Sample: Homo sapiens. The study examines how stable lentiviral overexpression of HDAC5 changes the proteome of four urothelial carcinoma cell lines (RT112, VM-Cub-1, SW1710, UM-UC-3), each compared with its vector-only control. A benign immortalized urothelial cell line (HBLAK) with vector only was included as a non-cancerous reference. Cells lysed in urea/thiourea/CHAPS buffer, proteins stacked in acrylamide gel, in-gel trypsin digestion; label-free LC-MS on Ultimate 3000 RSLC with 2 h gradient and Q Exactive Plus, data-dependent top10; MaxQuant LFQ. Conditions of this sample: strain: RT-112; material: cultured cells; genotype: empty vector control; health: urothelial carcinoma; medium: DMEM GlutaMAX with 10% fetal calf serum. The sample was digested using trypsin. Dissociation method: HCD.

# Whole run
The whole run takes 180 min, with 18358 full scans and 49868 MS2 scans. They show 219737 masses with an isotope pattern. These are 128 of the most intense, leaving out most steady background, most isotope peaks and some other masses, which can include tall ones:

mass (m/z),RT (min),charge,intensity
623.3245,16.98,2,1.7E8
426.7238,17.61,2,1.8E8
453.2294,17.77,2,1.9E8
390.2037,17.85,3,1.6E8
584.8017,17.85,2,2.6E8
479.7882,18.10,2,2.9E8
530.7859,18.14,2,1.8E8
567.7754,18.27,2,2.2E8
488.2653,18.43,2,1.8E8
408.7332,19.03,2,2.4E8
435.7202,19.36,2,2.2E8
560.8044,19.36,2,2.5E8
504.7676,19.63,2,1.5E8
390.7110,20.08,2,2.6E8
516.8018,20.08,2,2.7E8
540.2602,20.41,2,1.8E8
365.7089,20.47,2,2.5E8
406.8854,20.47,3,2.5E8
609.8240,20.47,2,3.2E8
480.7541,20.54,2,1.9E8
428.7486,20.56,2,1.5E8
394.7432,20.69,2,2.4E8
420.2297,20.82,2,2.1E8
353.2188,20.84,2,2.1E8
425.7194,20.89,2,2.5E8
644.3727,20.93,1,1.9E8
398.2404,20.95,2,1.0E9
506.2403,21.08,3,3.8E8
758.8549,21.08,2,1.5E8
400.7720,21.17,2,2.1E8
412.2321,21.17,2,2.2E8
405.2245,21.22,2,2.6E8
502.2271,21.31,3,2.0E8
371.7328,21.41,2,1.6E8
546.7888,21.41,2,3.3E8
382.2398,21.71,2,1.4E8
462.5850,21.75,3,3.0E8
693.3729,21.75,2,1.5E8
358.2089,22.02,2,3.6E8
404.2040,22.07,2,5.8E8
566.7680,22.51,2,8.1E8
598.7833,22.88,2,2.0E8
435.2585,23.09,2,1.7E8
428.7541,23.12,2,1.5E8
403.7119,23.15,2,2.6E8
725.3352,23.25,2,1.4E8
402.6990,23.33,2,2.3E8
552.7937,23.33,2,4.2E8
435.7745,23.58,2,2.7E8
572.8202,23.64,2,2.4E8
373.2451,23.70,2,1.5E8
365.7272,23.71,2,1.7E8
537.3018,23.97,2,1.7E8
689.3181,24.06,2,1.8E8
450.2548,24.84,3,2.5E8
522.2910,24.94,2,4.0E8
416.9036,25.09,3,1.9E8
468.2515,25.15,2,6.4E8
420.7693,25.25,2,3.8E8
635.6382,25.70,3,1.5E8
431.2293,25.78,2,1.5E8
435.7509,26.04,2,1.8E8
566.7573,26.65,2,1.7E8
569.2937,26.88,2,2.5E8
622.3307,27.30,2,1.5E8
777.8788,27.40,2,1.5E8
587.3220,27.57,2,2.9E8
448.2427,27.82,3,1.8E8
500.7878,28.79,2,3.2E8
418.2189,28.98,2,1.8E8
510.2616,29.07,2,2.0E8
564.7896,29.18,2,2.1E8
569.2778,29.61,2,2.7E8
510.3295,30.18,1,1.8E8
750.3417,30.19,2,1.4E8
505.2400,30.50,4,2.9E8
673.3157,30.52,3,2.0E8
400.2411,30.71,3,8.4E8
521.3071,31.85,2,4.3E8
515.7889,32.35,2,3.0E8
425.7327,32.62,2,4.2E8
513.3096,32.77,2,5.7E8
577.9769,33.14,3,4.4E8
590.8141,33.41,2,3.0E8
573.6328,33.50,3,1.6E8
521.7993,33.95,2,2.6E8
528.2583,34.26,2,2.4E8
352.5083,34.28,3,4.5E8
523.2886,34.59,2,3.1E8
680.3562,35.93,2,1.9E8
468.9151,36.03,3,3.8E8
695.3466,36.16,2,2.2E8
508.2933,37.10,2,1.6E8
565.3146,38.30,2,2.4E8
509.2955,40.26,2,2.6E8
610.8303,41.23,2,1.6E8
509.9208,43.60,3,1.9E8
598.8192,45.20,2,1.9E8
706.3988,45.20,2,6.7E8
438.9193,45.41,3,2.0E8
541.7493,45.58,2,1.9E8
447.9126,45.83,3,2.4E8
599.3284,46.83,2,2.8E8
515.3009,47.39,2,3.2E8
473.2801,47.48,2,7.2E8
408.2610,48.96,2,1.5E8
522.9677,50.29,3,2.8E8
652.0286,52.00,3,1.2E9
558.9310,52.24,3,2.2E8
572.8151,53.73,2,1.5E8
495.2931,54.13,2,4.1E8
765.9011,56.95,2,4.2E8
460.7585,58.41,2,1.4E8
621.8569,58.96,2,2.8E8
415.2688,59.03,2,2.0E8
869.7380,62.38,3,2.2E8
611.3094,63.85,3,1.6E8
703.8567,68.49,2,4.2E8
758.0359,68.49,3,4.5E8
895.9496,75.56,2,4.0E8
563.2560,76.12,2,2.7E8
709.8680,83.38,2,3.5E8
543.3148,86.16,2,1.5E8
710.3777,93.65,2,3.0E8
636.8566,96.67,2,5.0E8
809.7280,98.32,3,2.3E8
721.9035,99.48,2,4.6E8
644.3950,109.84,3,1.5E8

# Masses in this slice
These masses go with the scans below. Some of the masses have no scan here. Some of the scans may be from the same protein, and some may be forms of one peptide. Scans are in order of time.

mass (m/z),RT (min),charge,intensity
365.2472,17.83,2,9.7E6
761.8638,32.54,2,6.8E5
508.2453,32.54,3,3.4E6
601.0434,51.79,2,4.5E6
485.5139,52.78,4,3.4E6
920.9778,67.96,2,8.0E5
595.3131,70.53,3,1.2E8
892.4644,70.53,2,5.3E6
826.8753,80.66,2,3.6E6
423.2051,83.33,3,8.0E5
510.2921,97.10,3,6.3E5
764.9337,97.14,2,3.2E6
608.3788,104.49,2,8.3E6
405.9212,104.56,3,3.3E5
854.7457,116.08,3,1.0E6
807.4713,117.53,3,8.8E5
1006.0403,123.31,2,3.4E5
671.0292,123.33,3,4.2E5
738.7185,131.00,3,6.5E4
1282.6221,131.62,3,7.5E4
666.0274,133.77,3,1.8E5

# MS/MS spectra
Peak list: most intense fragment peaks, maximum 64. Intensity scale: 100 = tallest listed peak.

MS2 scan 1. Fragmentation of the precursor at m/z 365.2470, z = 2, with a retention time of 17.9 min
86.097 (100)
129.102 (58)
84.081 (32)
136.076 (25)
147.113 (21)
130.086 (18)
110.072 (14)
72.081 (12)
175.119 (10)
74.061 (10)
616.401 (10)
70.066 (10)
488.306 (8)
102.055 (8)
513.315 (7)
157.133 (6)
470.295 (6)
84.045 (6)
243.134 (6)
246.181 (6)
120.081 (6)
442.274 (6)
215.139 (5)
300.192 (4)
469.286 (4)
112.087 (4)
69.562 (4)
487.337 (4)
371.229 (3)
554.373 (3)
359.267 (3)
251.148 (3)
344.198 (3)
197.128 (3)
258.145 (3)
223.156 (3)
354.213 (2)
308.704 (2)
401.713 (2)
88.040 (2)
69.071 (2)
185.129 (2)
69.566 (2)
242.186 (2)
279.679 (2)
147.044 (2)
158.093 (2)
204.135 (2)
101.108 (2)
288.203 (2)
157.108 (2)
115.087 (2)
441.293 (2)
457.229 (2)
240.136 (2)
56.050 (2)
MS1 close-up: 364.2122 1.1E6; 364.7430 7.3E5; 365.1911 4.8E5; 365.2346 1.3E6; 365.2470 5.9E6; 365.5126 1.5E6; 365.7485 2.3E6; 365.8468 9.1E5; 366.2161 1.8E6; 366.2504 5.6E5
Putative peptide: VASLLVK, probability 50%; another sequence or form, probability 50%
Peak assignments: 147.11 = y1+ +K | 246.18 = y2+ +V | 359.27 = y3+ +L | 258.15 = b3+ +VAS | 371.23 = b4+ +L | 129.10 = y1-H2O+ | 130.09 = y1-NH3+ | 240.14 = b3-H2O+ | 72.08 = imm(V) | 84.08 = imm(K-NH3) | 86.10 = imm(L/I) | 101.11 = imm(K)

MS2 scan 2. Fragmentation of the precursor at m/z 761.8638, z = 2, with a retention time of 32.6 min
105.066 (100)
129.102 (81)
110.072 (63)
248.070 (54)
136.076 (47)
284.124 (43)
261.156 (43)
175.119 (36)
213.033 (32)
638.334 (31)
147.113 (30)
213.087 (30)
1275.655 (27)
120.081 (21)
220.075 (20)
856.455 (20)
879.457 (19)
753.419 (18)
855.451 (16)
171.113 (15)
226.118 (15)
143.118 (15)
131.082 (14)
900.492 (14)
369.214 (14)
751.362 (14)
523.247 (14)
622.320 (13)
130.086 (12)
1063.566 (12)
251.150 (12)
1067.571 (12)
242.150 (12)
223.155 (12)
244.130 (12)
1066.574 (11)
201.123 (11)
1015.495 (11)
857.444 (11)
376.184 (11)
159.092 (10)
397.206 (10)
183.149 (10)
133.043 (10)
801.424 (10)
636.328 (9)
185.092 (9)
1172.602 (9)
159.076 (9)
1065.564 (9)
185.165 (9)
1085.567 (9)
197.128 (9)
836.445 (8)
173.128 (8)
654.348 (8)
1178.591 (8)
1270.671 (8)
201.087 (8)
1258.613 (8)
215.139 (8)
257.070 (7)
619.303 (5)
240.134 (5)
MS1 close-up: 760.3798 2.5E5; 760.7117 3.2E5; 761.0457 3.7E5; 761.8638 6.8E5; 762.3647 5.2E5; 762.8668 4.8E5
Putative peptide: SC(cam)PDAIKEVFDNK, probability 99%
Protein: CD9 antigen (CD9, P21926)
Peak assignments: 147.11 = y1+ +K | 261.16 = y2+ +N | 376.18 = y3+ +D | 523.25 = y4+ +F | 622.32 = y5+ +V | 751.36 = y6+ +E | 879.46 = y7+ +K | 1275.66 = y11+ | 638.33 = y11++ | 248.07 = b2+ +SC(cam) | 129.10 = y1-H2O+ | 130.09 = y1-NH3+ | 244.13 = y2-NH3+ | 220.08 = a2+ | 284.12 = internal PDA | 397.21 = internal PDAI | 654.35 = internal PDAIKE | 120.08 = imm(F) | 133.04 = imm(C(cam))

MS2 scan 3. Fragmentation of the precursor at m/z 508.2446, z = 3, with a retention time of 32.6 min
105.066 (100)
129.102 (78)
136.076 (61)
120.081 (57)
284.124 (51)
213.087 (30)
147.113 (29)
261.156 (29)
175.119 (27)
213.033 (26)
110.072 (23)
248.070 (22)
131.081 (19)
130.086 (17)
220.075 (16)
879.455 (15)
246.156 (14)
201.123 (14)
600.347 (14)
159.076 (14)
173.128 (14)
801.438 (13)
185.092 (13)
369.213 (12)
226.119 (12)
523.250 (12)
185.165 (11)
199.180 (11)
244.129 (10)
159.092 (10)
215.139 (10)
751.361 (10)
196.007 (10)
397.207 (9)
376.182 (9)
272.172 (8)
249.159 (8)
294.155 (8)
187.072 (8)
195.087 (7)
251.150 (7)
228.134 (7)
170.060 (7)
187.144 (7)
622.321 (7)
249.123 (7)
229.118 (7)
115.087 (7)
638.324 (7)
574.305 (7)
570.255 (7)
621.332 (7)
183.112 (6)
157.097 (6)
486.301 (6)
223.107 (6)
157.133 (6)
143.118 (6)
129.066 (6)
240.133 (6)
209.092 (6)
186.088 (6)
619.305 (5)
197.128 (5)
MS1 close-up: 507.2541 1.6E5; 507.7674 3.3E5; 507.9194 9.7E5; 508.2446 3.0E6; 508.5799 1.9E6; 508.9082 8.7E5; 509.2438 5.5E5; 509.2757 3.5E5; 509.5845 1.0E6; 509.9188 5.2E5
Same neutral mass as scan 2, at another charge and at about the same time. Recurring here: scan 2's b2+, y1+, y2+, y3+, y4+, y5+, y6+ and y7+.
Putative peptide: SC(cam)PDAIKEVFDNK, probability 99%
Protein: CD9 antigen (CD9, P21926)
Peak assignments: 147.11 = y1+ +K | 261.16 = y2+ +N | 131.08 = y2++ | 376.18 = y3+ +D | 523.25 = y4+ +F | 622.32 = y5+ +V | 751.36 = y6+ +E | 879.46 = y7+ +K | 248.07 = b2+ +SC(cam) | 129.10 = y1-H2O+ | 130.09 = y1-NH3+ | 244.13 = y2-NH3+ | 220.08 = a2+ | 284.12 = internal PDA | 397.21 = internal PDAI | 120.08 = imm(F)

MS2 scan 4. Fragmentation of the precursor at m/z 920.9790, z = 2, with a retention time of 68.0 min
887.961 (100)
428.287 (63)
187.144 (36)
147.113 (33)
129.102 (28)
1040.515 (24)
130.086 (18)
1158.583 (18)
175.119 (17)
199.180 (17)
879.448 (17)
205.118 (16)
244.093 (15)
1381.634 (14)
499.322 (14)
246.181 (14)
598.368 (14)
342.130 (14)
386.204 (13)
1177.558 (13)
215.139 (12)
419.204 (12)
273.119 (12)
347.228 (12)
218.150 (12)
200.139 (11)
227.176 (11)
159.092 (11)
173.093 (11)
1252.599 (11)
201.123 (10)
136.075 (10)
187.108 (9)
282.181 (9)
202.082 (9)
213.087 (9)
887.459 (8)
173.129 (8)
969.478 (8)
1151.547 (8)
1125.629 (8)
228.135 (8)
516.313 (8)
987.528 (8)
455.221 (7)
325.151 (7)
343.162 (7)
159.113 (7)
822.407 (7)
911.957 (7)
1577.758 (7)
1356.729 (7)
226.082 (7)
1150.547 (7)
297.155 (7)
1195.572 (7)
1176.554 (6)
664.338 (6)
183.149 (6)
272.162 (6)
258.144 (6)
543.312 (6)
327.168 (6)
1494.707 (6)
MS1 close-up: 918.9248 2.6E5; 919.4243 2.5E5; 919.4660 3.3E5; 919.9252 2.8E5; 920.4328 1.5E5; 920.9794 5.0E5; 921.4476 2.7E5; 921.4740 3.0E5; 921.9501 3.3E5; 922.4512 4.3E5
Putative peptide: VSLDVNH(cam)FAPDELTVK, probability 75%; another sequence or form, probability 25%
Protein: Heat shock protein beta-1 (HSPB1, P04792), if the peptide is right
Peak assignments: 147.11 = y1+ +K | 246.18 = y2+ +V | 347.23 = y3+ +T | 664.34 = y11++ | 187.11 = b2+ +VS | 822.41 = b7+ | 969.48 = b8+ +F | 1040.52 = b9+ +A | 1252.60 = b11+ +PD | 1381.63 = b12+ +E | 1494.71 = b13+ +L | 129.10 = y1-H2O+ | 130.09 = y1-NH3+ | 282.18 = b3-H2O+ | 1577.76 = b14-H2O+ | 159.11 = a2+ | 342.13 = internal PDE

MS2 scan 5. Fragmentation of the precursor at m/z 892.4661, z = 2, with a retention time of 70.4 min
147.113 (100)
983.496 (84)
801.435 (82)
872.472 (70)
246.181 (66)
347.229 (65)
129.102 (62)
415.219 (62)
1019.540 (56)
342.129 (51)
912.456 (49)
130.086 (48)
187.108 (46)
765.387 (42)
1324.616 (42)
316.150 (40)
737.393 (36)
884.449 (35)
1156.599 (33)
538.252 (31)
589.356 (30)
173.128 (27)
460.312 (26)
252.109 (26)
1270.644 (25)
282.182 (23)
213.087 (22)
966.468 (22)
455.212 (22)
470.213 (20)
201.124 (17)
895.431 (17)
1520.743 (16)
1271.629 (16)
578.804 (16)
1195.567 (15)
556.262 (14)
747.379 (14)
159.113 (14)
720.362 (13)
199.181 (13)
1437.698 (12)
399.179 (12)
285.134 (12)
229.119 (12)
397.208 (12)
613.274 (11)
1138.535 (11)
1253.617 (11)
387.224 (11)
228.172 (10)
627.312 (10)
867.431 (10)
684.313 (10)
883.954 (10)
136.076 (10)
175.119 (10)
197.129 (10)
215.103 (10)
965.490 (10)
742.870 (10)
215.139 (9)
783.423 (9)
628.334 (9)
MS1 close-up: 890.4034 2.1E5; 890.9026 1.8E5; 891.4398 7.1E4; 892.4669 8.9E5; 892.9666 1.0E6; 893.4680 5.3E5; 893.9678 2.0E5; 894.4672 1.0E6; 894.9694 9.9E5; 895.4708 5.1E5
Putative peptide: VSLDVNHFAPDELTVK, probability 99%
Protein: Heat shock protein beta-1 (HSPB1, P04792)
Peak assignments: 147.11 = y1+ +K | 246.18 = y2+ +V | 347.23 = y3+ +T | 460.31 = y4+ +L | 589.36 = y5+ +E | 801.44 = y7+ +PD | 872.47 = y8+ +A | 1019.54 = y9+ +F | 1156.60 = y10+ +H | 578.80 = y10++ | 1270.64 = y11+ +N | 742.87 = y13++ +DV | 187.11 = b2+ +VS | 415.22 = b4+ +LD | 628.33 = b6+ +VN | 765.39 = b7+ +H | 912.46 = b8+ +F | 983.50 = b9+ +A | 1195.57 = b11+ +PD | 1324.62 = b12+ +E | 1437.70 = b13+ +L | 129.10 = y1-H2O+ | 130.09 = y1-NH3+ | 228.17 = y2-H2O+ | 783.42 = y7-H2O+ | 1253.62 = y11-NH3+ | 627.31 = y11-NH3++ | 282.18 = b3-H2O+ | 397.21 = b4-H2O+ | 747.38 = b7-H2O+ | 895.43 = b8-NH3+ | 965.49 = b9-H2O+ | 966.47 = b9-NH3+ | 1520.74 = b14-H2O+ | 159.11 = a2+ | 387.22 = a4+ | 737.39 = a7+ | 883.95 = precursor-NH3++ | 173.13 = internal SL-CO | 197.13 = internal LT-H2O | 201.12 = internal SL | 213.09 = internal PD | 215.10 = internal DV | 215.14 = internal LT | 229.12 = internal LD | 252.11 = internal NH | 285.13 = internal HF | 316.15 = internal SLD | 342.13 = internal PDE | 399.18 = internal NHF | 455.21 = internal PDEL | 470.21 = internal NHFA | 556.26 = internal PDELT

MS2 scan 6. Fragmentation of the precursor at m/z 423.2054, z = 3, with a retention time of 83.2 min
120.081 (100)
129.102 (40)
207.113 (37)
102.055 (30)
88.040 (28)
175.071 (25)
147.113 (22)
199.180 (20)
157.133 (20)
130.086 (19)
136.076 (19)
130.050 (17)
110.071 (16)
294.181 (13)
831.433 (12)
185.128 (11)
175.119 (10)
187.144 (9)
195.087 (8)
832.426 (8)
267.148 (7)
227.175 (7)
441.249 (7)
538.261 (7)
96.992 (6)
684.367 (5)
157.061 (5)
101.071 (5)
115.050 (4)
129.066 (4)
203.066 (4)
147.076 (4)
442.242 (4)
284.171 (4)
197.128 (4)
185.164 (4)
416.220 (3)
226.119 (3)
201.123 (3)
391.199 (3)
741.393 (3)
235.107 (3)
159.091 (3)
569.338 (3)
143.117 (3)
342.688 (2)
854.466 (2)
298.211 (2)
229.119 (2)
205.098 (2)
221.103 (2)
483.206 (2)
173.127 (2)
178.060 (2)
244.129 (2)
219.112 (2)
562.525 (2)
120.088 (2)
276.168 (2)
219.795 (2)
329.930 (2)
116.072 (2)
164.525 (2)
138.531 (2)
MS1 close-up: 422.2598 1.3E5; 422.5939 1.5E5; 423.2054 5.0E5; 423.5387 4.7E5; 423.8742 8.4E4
Putative peptide: DSSFFDKFFK, probability 99%
Protein: Breast carcinoma-amplified sequence 1 (BCAS1, O75363)
Peak assignments: 147.11 = y1+ +K | 294.18 = y2+ +F | 441.25 = y3+ +F | 569.34 = y4+ +K | 684.37 = y5+ +D | 342.69 = y5++ | 831.43 = y6+ +F | 416.22 = y6++ | 203.07 = b2+ +DS | 129.10 = y1-H2O+ | 130.09 = y1-NH3+ | 276.17 = y2-H2O+ | 88.04 = a1+ | 175.07 = a2+ | 391.20 = internal FDK | 538.26 = internal FFDK | 120.08 = imm(F)

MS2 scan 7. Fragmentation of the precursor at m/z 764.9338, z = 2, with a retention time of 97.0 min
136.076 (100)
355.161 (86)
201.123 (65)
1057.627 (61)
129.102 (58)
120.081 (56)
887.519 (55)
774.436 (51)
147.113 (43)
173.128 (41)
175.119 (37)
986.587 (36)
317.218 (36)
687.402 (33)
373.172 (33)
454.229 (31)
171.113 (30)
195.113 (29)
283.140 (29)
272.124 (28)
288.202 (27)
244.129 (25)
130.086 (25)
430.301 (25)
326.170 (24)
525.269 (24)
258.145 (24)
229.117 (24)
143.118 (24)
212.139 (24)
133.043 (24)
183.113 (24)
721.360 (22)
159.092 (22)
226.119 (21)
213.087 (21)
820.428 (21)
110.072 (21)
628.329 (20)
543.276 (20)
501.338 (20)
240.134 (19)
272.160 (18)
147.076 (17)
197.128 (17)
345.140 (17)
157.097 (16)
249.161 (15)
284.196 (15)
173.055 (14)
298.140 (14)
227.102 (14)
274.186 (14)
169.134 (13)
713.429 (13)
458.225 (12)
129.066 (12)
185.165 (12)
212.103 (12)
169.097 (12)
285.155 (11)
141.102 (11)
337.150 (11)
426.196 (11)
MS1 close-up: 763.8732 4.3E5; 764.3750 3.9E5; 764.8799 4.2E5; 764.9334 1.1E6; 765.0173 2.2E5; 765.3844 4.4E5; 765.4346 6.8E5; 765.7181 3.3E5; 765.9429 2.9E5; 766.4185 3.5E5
Putative peptide: DGVTVAVISGEALGIK, probability 99%
Protein: Pirin (PIR, O00625)
Peak assignments: 147.11 = y1+ +K | 317.22 = y3+ +GI | 430.30 = y4+ +L | 501.34 = y5+ +A | 687.40 = y7+ +GE | 774.44 = y8+ +S | 887.52 = y9+ +I | 986.59 = y10+ +V | 1057.63 = y11+ +A | 173.06 = b2+ +DG | 272.12 = b3+ +V | 373.17 = b4+ +T | 543.28 = b6+ +VA | 129.10 = y1-H2O+ | 130.09 = y1-NH3+ | 355.16 = b4-H2O+ | 454.23 = b5-H2O+ | 525.27 = b6-H2O+ | 244.13 = a3+ | 240.13 = internal GVT-H2O | 258.15 = internal GVT | 272.16 = internal TVA | 284.20 = internal AVI | 345.14 = internal SGEA

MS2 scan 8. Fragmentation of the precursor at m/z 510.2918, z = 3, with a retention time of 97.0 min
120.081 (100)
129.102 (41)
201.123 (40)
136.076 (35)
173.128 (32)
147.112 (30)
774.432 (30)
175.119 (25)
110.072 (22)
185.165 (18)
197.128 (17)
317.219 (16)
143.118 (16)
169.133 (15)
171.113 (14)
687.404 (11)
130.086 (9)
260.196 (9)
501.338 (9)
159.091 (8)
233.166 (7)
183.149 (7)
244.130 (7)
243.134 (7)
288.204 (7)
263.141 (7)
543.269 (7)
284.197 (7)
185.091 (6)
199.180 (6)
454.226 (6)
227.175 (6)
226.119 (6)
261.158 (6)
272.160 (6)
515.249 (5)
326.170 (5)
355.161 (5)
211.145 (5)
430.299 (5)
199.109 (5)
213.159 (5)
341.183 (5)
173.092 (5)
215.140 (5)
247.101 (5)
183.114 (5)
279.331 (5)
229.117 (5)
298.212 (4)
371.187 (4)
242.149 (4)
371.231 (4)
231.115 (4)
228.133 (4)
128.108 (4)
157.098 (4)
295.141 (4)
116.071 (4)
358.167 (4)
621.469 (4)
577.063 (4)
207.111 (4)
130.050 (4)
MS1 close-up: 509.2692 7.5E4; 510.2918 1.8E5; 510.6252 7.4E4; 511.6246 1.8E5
Same neutral mass as scan 7, in a different charge state and at about the same time. Shared peaks include that scan's b6+, y1+, y3+, y4+, y5+, y7+ and y8+.
Putative peptide: DGVTVAVISGEALGIK, probability 99%
Protein: Pirin (PIR, O00625)
Peak assignments: 147.11 = y1+ +K | 260.20 = y2+ +I | 317.22 = y3+ +G | 430.30 = y4+ +L | 501.34 = y5+ +A | 687.40 = y7+ +GE | 774.43 = y8+ +S | 543.27 = b6+ | 129.10 = y1-H2O+ | 130.09 = y1-NH3+ | 355.16 = b4-H2O+ | 454.23 = b5-H2O+ | 244.13 = a3+

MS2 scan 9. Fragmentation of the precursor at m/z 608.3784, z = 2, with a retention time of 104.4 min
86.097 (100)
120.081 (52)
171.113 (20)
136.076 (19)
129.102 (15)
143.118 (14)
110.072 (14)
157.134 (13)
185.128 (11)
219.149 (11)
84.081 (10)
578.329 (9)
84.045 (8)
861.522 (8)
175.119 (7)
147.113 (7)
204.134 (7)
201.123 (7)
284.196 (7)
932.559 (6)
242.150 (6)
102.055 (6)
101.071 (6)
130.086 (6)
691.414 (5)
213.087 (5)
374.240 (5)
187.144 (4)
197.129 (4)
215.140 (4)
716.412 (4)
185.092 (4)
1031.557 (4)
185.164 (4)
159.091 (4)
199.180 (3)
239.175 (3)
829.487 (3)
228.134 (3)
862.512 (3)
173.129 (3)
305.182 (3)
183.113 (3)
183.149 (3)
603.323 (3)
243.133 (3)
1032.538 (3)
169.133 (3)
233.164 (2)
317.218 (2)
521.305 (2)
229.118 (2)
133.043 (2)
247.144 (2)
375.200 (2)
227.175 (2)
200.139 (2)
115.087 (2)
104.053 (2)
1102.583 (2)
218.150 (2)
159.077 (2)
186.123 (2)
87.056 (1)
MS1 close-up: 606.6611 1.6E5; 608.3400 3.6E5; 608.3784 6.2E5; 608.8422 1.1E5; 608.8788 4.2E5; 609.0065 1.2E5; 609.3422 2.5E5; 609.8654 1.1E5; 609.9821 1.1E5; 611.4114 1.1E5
Putative peptide: VALAGLLGFGLGK, probability 99%
Protein: OCIA domain-containing protein 2 (OCIAD2, Q56VL3)
Peak assignments: 147.11 = y1+ +K | 204.13 = y2+ +G | 317.22 = y3+ +L | 374.24 = y4+ +G | 521.31 = y5+ +F | 578.33 = y6+ +G | 691.41 = y7+ +L | 861.52 = y9+ +GL | 932.56 = y10+ +A | 171.11 = b2+ +VA | 284.20 = b3+ +L | 129.10 = y1-H2O+ | 130.09 = y1-NH3+ | 186.12 = y2-H2O+ | 143.12 = a2+ | 157.13 = internal AL-CO | 185.13 = internal AL | 199.18 = internal LL-CO | 227.18 = internal LL | 228.13 = internal GLG | 242.15 = internal LAG | 375.20 = internal LGFG | 84.08 = imm(K-NH3) | 86.10 = imm(L/I) | 120.08 = imm(F)

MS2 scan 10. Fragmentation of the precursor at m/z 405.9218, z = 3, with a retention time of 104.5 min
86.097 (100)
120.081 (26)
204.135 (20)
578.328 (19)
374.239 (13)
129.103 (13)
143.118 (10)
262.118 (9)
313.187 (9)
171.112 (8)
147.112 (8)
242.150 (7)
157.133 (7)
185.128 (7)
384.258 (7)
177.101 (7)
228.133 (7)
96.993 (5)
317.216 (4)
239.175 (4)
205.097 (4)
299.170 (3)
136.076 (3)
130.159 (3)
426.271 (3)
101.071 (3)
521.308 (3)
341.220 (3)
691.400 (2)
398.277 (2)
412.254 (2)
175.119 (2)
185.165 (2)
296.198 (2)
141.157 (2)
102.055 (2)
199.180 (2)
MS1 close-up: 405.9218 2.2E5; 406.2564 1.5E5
The same neutral mass as scan 9, in a different charge state and at about the same time. Shared peaks include that scan's b2+, y1+, y2+, y3+, y4+, y5+ and y6+.
Putative peptide: VALAGLLGFGLGK, probability 99%
Protein: OCIA domain-containing protein 2 (OCIAD2, Q56VL3)
Peak assignments: 147.11 = y1+ +K | 204.14 = y2+ +G | 317.22 = y3+ +L | 374.24 = y4+ +G | 521.31 = y5+ +F | 578.33 = y6+ +G | 171.11 = b2+ +VA | 412.25 = b5+ +LAG | 129.10 = y1-H2O+ | 143.12 = a2+ | 384.26 = a5+ | 157.13 = internal AL-CO | 177.10 = internal GF-CO | 185.13 = internal AL | 205.10 = internal GF | 228.13 = internal GLG | 242.15 = internal LAG | 262.12 = internal GFG | 313.19 = internal ALAG | 341.22 = internal GLLG | 86.10 = imm(L/I) | 120.08 = imm(F)

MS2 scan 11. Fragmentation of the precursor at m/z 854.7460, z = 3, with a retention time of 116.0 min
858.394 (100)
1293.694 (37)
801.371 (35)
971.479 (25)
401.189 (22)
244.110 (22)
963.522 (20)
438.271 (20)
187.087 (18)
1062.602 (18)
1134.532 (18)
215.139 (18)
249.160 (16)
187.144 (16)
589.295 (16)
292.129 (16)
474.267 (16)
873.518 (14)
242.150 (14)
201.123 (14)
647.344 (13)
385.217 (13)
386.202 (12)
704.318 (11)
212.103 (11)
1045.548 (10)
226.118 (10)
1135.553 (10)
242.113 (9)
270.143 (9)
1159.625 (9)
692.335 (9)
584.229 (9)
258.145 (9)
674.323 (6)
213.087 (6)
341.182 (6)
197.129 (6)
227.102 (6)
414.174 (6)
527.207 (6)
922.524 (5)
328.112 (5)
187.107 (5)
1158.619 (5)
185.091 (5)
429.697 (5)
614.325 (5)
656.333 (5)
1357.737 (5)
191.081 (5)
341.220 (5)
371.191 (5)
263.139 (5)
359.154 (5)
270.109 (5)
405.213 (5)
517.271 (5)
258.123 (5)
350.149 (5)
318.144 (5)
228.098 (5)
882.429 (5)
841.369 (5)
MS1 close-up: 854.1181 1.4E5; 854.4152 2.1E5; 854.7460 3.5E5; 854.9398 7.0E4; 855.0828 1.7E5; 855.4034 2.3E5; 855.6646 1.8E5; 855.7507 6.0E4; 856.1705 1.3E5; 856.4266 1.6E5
Putative peptide: GWTSFIYTISGDVYIGPDDAQQK picked at isotope +1, probability 90%
Protein: Pirin (PIR, O00625)
Peak assignments: 474.27 = y4+ | 589.30 = y5+ +D | 704.32 = y6+ +D | 801.37 = y7+ +P | 401.19 = y7++ | 858.39 = y8+ +G | 429.70 = y8++ | 971.48 = y9+ +I | 1134.53 = y10+ +Y | 244.11 = b2+ +GW | 692.34 = b6+ | 258.15 = y2-NH3+ | 385.22 = y3-H2O+ | 386.20 = y3-NH3+ | 841.37 = y8-NH3+ | 414.17 = b4-H2O+ | 674.32 = b6-H2O+ | 185.09 = internal PD-CO | 187.14 = internal TI-CO | 197.13 = internal TI-H2O | 201.12 = internal IS | 213.09 = internal PD | 215.14 = internal TI | 263.14 = internal VY | 270.11 = internal GPD | 328.11 = internal PDD | 359.15 = internal SGDV | 527.21 = internal PDDAQ

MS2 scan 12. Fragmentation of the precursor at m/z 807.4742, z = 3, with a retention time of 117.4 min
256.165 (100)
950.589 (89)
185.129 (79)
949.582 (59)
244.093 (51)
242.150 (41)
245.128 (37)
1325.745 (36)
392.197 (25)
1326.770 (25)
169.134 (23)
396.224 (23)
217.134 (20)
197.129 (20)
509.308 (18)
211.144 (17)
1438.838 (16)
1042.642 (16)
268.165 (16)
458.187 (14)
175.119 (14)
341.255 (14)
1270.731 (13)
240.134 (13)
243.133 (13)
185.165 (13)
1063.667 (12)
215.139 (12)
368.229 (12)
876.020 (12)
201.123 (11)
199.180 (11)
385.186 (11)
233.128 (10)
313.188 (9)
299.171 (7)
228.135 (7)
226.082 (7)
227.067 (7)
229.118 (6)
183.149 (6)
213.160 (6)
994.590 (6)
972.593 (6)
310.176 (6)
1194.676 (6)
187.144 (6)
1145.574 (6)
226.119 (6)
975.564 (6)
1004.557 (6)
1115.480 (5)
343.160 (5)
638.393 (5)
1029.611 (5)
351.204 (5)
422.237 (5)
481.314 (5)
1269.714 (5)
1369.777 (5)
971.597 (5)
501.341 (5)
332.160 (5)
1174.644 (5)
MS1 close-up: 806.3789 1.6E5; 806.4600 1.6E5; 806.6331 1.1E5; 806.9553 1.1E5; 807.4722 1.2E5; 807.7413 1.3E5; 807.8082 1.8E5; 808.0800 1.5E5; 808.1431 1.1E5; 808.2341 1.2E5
Putative peptide: unidentified

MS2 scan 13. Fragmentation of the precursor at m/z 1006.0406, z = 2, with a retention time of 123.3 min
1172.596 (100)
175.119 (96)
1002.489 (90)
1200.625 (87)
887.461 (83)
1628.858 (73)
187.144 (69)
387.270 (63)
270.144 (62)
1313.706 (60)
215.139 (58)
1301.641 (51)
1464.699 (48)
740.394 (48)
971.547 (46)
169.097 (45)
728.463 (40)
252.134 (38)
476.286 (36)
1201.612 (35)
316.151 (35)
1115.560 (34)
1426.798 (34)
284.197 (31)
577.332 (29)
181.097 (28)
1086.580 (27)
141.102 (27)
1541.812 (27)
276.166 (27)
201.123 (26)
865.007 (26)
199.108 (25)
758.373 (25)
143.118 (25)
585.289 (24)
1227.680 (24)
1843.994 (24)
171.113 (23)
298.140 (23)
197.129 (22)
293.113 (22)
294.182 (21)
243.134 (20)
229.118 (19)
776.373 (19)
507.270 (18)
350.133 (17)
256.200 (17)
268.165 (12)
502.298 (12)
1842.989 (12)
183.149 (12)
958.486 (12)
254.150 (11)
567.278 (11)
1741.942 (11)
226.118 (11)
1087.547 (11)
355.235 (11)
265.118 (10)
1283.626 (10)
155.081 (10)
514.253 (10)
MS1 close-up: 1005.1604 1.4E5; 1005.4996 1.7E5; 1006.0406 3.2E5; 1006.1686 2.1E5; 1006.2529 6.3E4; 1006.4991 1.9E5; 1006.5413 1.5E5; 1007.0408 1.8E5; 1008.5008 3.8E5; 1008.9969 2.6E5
Putative peptide: APTISDLLNDQDLLDVIR, probability 99%
Protein: Ectodysplasin-A receptor-associated adapter protein (EDARADD, Q8WWZ3)
Peak assignments: 175.12 = y1+ +R | 387.27 = y3+ +VI | 502.30 = y4+ +D | 728.46 = y6+ +LL | 971.55 = y8+ +QD | 1086.58 = y9+ +D | 1200.63 = y10+ +N | 1313.71 = y11+ +L | 1426.80 = y12+ +L | 1541.81 = y13+ +D | 1628.86 = y14+ +S | 1741.94 = y15+ +I | 1842.99 = y16+ +T | 169.10 = b2+ +AP | 270.14 = b3+ +T | 585.29 = b6+ +ISD | 1283.63 = b12+ | 252.13 = b3-H2O+ | 567.28 = b6-H2O+ | 141.10 = a2+ | 298.14 = internal ISD-H2O | 316.15 = internal ISD | 514.25 = internal PTISD | 1843.99 = y16+ M+1

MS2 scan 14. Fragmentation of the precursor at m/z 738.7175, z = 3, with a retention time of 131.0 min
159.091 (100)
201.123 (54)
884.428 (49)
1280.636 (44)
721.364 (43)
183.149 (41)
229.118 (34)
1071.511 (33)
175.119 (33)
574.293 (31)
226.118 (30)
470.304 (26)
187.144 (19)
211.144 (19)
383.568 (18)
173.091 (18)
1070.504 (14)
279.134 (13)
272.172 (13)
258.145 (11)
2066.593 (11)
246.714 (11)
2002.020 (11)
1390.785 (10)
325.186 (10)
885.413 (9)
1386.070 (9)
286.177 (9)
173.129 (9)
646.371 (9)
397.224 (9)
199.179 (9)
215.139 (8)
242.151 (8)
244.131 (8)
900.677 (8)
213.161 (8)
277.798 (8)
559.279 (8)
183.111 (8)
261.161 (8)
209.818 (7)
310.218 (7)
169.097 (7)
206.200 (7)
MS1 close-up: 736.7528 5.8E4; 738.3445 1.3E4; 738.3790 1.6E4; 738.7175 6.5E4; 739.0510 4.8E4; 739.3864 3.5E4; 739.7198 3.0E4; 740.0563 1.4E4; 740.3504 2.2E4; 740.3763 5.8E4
Putative peptide: TALMSLFGIPLWYFSQSPR, probability 99%
Protein: SUN domain-containing protein 1 (SUN1, O94901)
Peak assignments: 175.12 = y1+ +R | 272.17 = y2+ +P | 244.13 = y4++ +QS | 574.29 = y5+ +S | 721.36 = y6+ +F | 884.43 = y7+ +Y | 1070.50 = y8+ +W | 1280.64 = y10+ +PL | 173.09 = b2+ +TA | 286.18 = b3+ +L | 279.13 = y5-NH3++ | 173.13 = internal SL-CO | 183.11 = internal SL-H2O | 183.15 = internal IP-CO | 201.12 = internal SL | 211.14 = internal IP | 261.16 = internal LF | 397.22 = internal PLW | 159.09 = imm(W)

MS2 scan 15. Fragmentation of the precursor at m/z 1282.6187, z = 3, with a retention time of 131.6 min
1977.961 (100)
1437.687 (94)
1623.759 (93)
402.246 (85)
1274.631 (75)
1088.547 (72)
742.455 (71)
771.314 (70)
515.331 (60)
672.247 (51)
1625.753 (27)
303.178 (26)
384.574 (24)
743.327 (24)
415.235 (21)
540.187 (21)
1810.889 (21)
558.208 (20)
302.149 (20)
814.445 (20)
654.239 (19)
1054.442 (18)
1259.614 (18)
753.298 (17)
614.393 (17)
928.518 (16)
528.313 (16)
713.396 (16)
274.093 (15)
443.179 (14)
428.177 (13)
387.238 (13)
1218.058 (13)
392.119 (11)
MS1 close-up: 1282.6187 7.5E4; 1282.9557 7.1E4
Putative peptide: NPTDEDVPWPGFILGQTPASVWYWC(cam)ADQVIVQR picked at isotope +1, probability 85%; another sequence or form, probability 15%
Protein: Sodium/myo-inositol cotransporter (SLC5A3, P53794)
Peak assignments: 303.18 = y2+ +QR | 402.25 = y3+ +V | 515.33 = y4+ +I | 614.39 = y5+ +V | 742.46 = y6+ +Q | 928.52 = y8+ +AD | 1088.55 = y9+ +C(cam) | 1274.63 = y10+ +W | 1437.69 = y11+ +Y | 1623.76 = y12+ +W | 1977.96 = y16+ | 428.18 = b4+ | 672.25 = b6+ +ED | 771.31 = b7+ +V | 1054.44 = b9+ +PW | 540.19 = b5-NH3+ | 654.24 = b6-H2O+ | 753.30 = b7-H2O+ | 302.15 = internal PGF | 415.24 = internal PGFI | 443.18 = internal PTDE

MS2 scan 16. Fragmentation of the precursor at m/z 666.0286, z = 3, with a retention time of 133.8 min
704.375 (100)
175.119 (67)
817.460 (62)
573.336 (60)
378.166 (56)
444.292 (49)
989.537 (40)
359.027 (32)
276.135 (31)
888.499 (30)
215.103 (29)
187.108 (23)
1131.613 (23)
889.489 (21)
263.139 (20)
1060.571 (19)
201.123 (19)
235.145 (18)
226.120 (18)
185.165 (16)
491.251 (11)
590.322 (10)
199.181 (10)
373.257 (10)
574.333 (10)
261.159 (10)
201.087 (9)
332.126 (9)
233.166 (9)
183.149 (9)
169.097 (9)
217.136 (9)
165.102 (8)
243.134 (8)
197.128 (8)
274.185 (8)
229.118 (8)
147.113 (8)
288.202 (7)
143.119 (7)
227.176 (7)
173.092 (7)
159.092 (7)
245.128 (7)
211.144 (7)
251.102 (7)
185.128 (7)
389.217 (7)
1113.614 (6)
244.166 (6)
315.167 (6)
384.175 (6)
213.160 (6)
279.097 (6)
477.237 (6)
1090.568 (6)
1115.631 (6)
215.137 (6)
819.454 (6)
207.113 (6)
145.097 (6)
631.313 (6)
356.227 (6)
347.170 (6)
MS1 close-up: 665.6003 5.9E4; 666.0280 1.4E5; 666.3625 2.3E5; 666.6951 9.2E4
Putative peptide: VDYVLFQAATAIMEAVVR, probability 90%
Protein: Exportin-4 (XPO4, Q9C0E2)
Peak assignments: 175.12 = y1+ +R | 274.19 = y2+ +V | 373.26 = y3+ +V | 444.29 = y4+ +A | 573.34 = y5+ +E | 704.38 = y6+ +M | 817.46 = y7+ +I | 888.50 = y8+ +A | 989.54 = y9+ +T | 1060.57 = y10+ +A | 1131.61 = y11+ +A | 215.10 = b2+ +VD | 378.17 = b3+ +Y | 477.24 = b4+ +V | 590.32 = b5+ +L | 356.23 = y3-NH3+ | 1113.61 = y11-H2O+ | 1090.57 = b10-H2O+ | 187.11 = a2+ | 145.10 = internal AT-CO | 173.09 = internal AT | 185.13 = internal AI | 185.17 = internal VL-CO | 201.09 = internal EA | 213.16 = internal VL | 233.17 = internal LF-CO | 235.15 = internal YV-CO | 251.10 = internal DY-CO | 261.16 = internal LF | 263.14 = internal YV | 276.14 = internal FQ | 279.10 = internal DY | 315.17 = internal AATA | 332.13 = internal MEA | 347.17 = internal FQA | 389.22 = internal LFQ | 491.25 = internal DYVL

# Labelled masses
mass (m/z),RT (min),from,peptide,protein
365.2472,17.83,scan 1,VASLLVK (only a guess),-
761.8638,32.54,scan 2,SC(cam)PDAIKEVFDNK,CD9
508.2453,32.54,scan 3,SC(cam)PDAIKEVFDNK,CD9
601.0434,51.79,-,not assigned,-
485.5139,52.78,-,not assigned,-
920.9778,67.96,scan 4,VSLDVNH(cam)FAPDELTVK (uncertain),"HSPB1, if the peptide is right"
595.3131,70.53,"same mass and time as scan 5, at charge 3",VSLDVNHFAPDELTVK,HSPB1
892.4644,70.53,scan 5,VSLDVNHFAPDELTVK,HSPB1
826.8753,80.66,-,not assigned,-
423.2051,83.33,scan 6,DSSFFDKFFK,BCAS1
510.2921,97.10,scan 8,DGVTVAVISGEALGIK,PIR
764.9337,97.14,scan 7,DGVTVAVISGEALGIK,PIR
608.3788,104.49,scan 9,VALAGLLGFGLGK,OCIAD2
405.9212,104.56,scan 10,VALAGLLGFGLGK,OCIAD2
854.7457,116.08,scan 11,GWTSFIYTISGDVYIGPDDAQQK picked at isotope +1,PIR
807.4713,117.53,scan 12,not assigned,-
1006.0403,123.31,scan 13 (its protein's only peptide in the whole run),APTISDLLNDQDLLDVIR,EDARADD (rests on one peptide)
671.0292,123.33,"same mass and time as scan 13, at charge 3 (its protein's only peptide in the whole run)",APTISDLLNDQDLLDVIR,EDARADD (rests on one peptide)
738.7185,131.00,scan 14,TALMSLFGIPLWYFSQSPR,SUN1
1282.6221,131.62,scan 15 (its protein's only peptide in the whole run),NPTDEDVPWPGFILGQTPASVWYWC(cam)ADQVIVQR picked at isotope +1,SLC5A3 (rests on one peptide)
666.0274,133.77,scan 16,VDYVLFQAATAIMEAVVR,XPO4

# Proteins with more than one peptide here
- Scans 7, 8 and 11: 2 peptides of Pirin (PIR, O00625). These scans cover residues 145-160 and 189-211 of its 290 residues.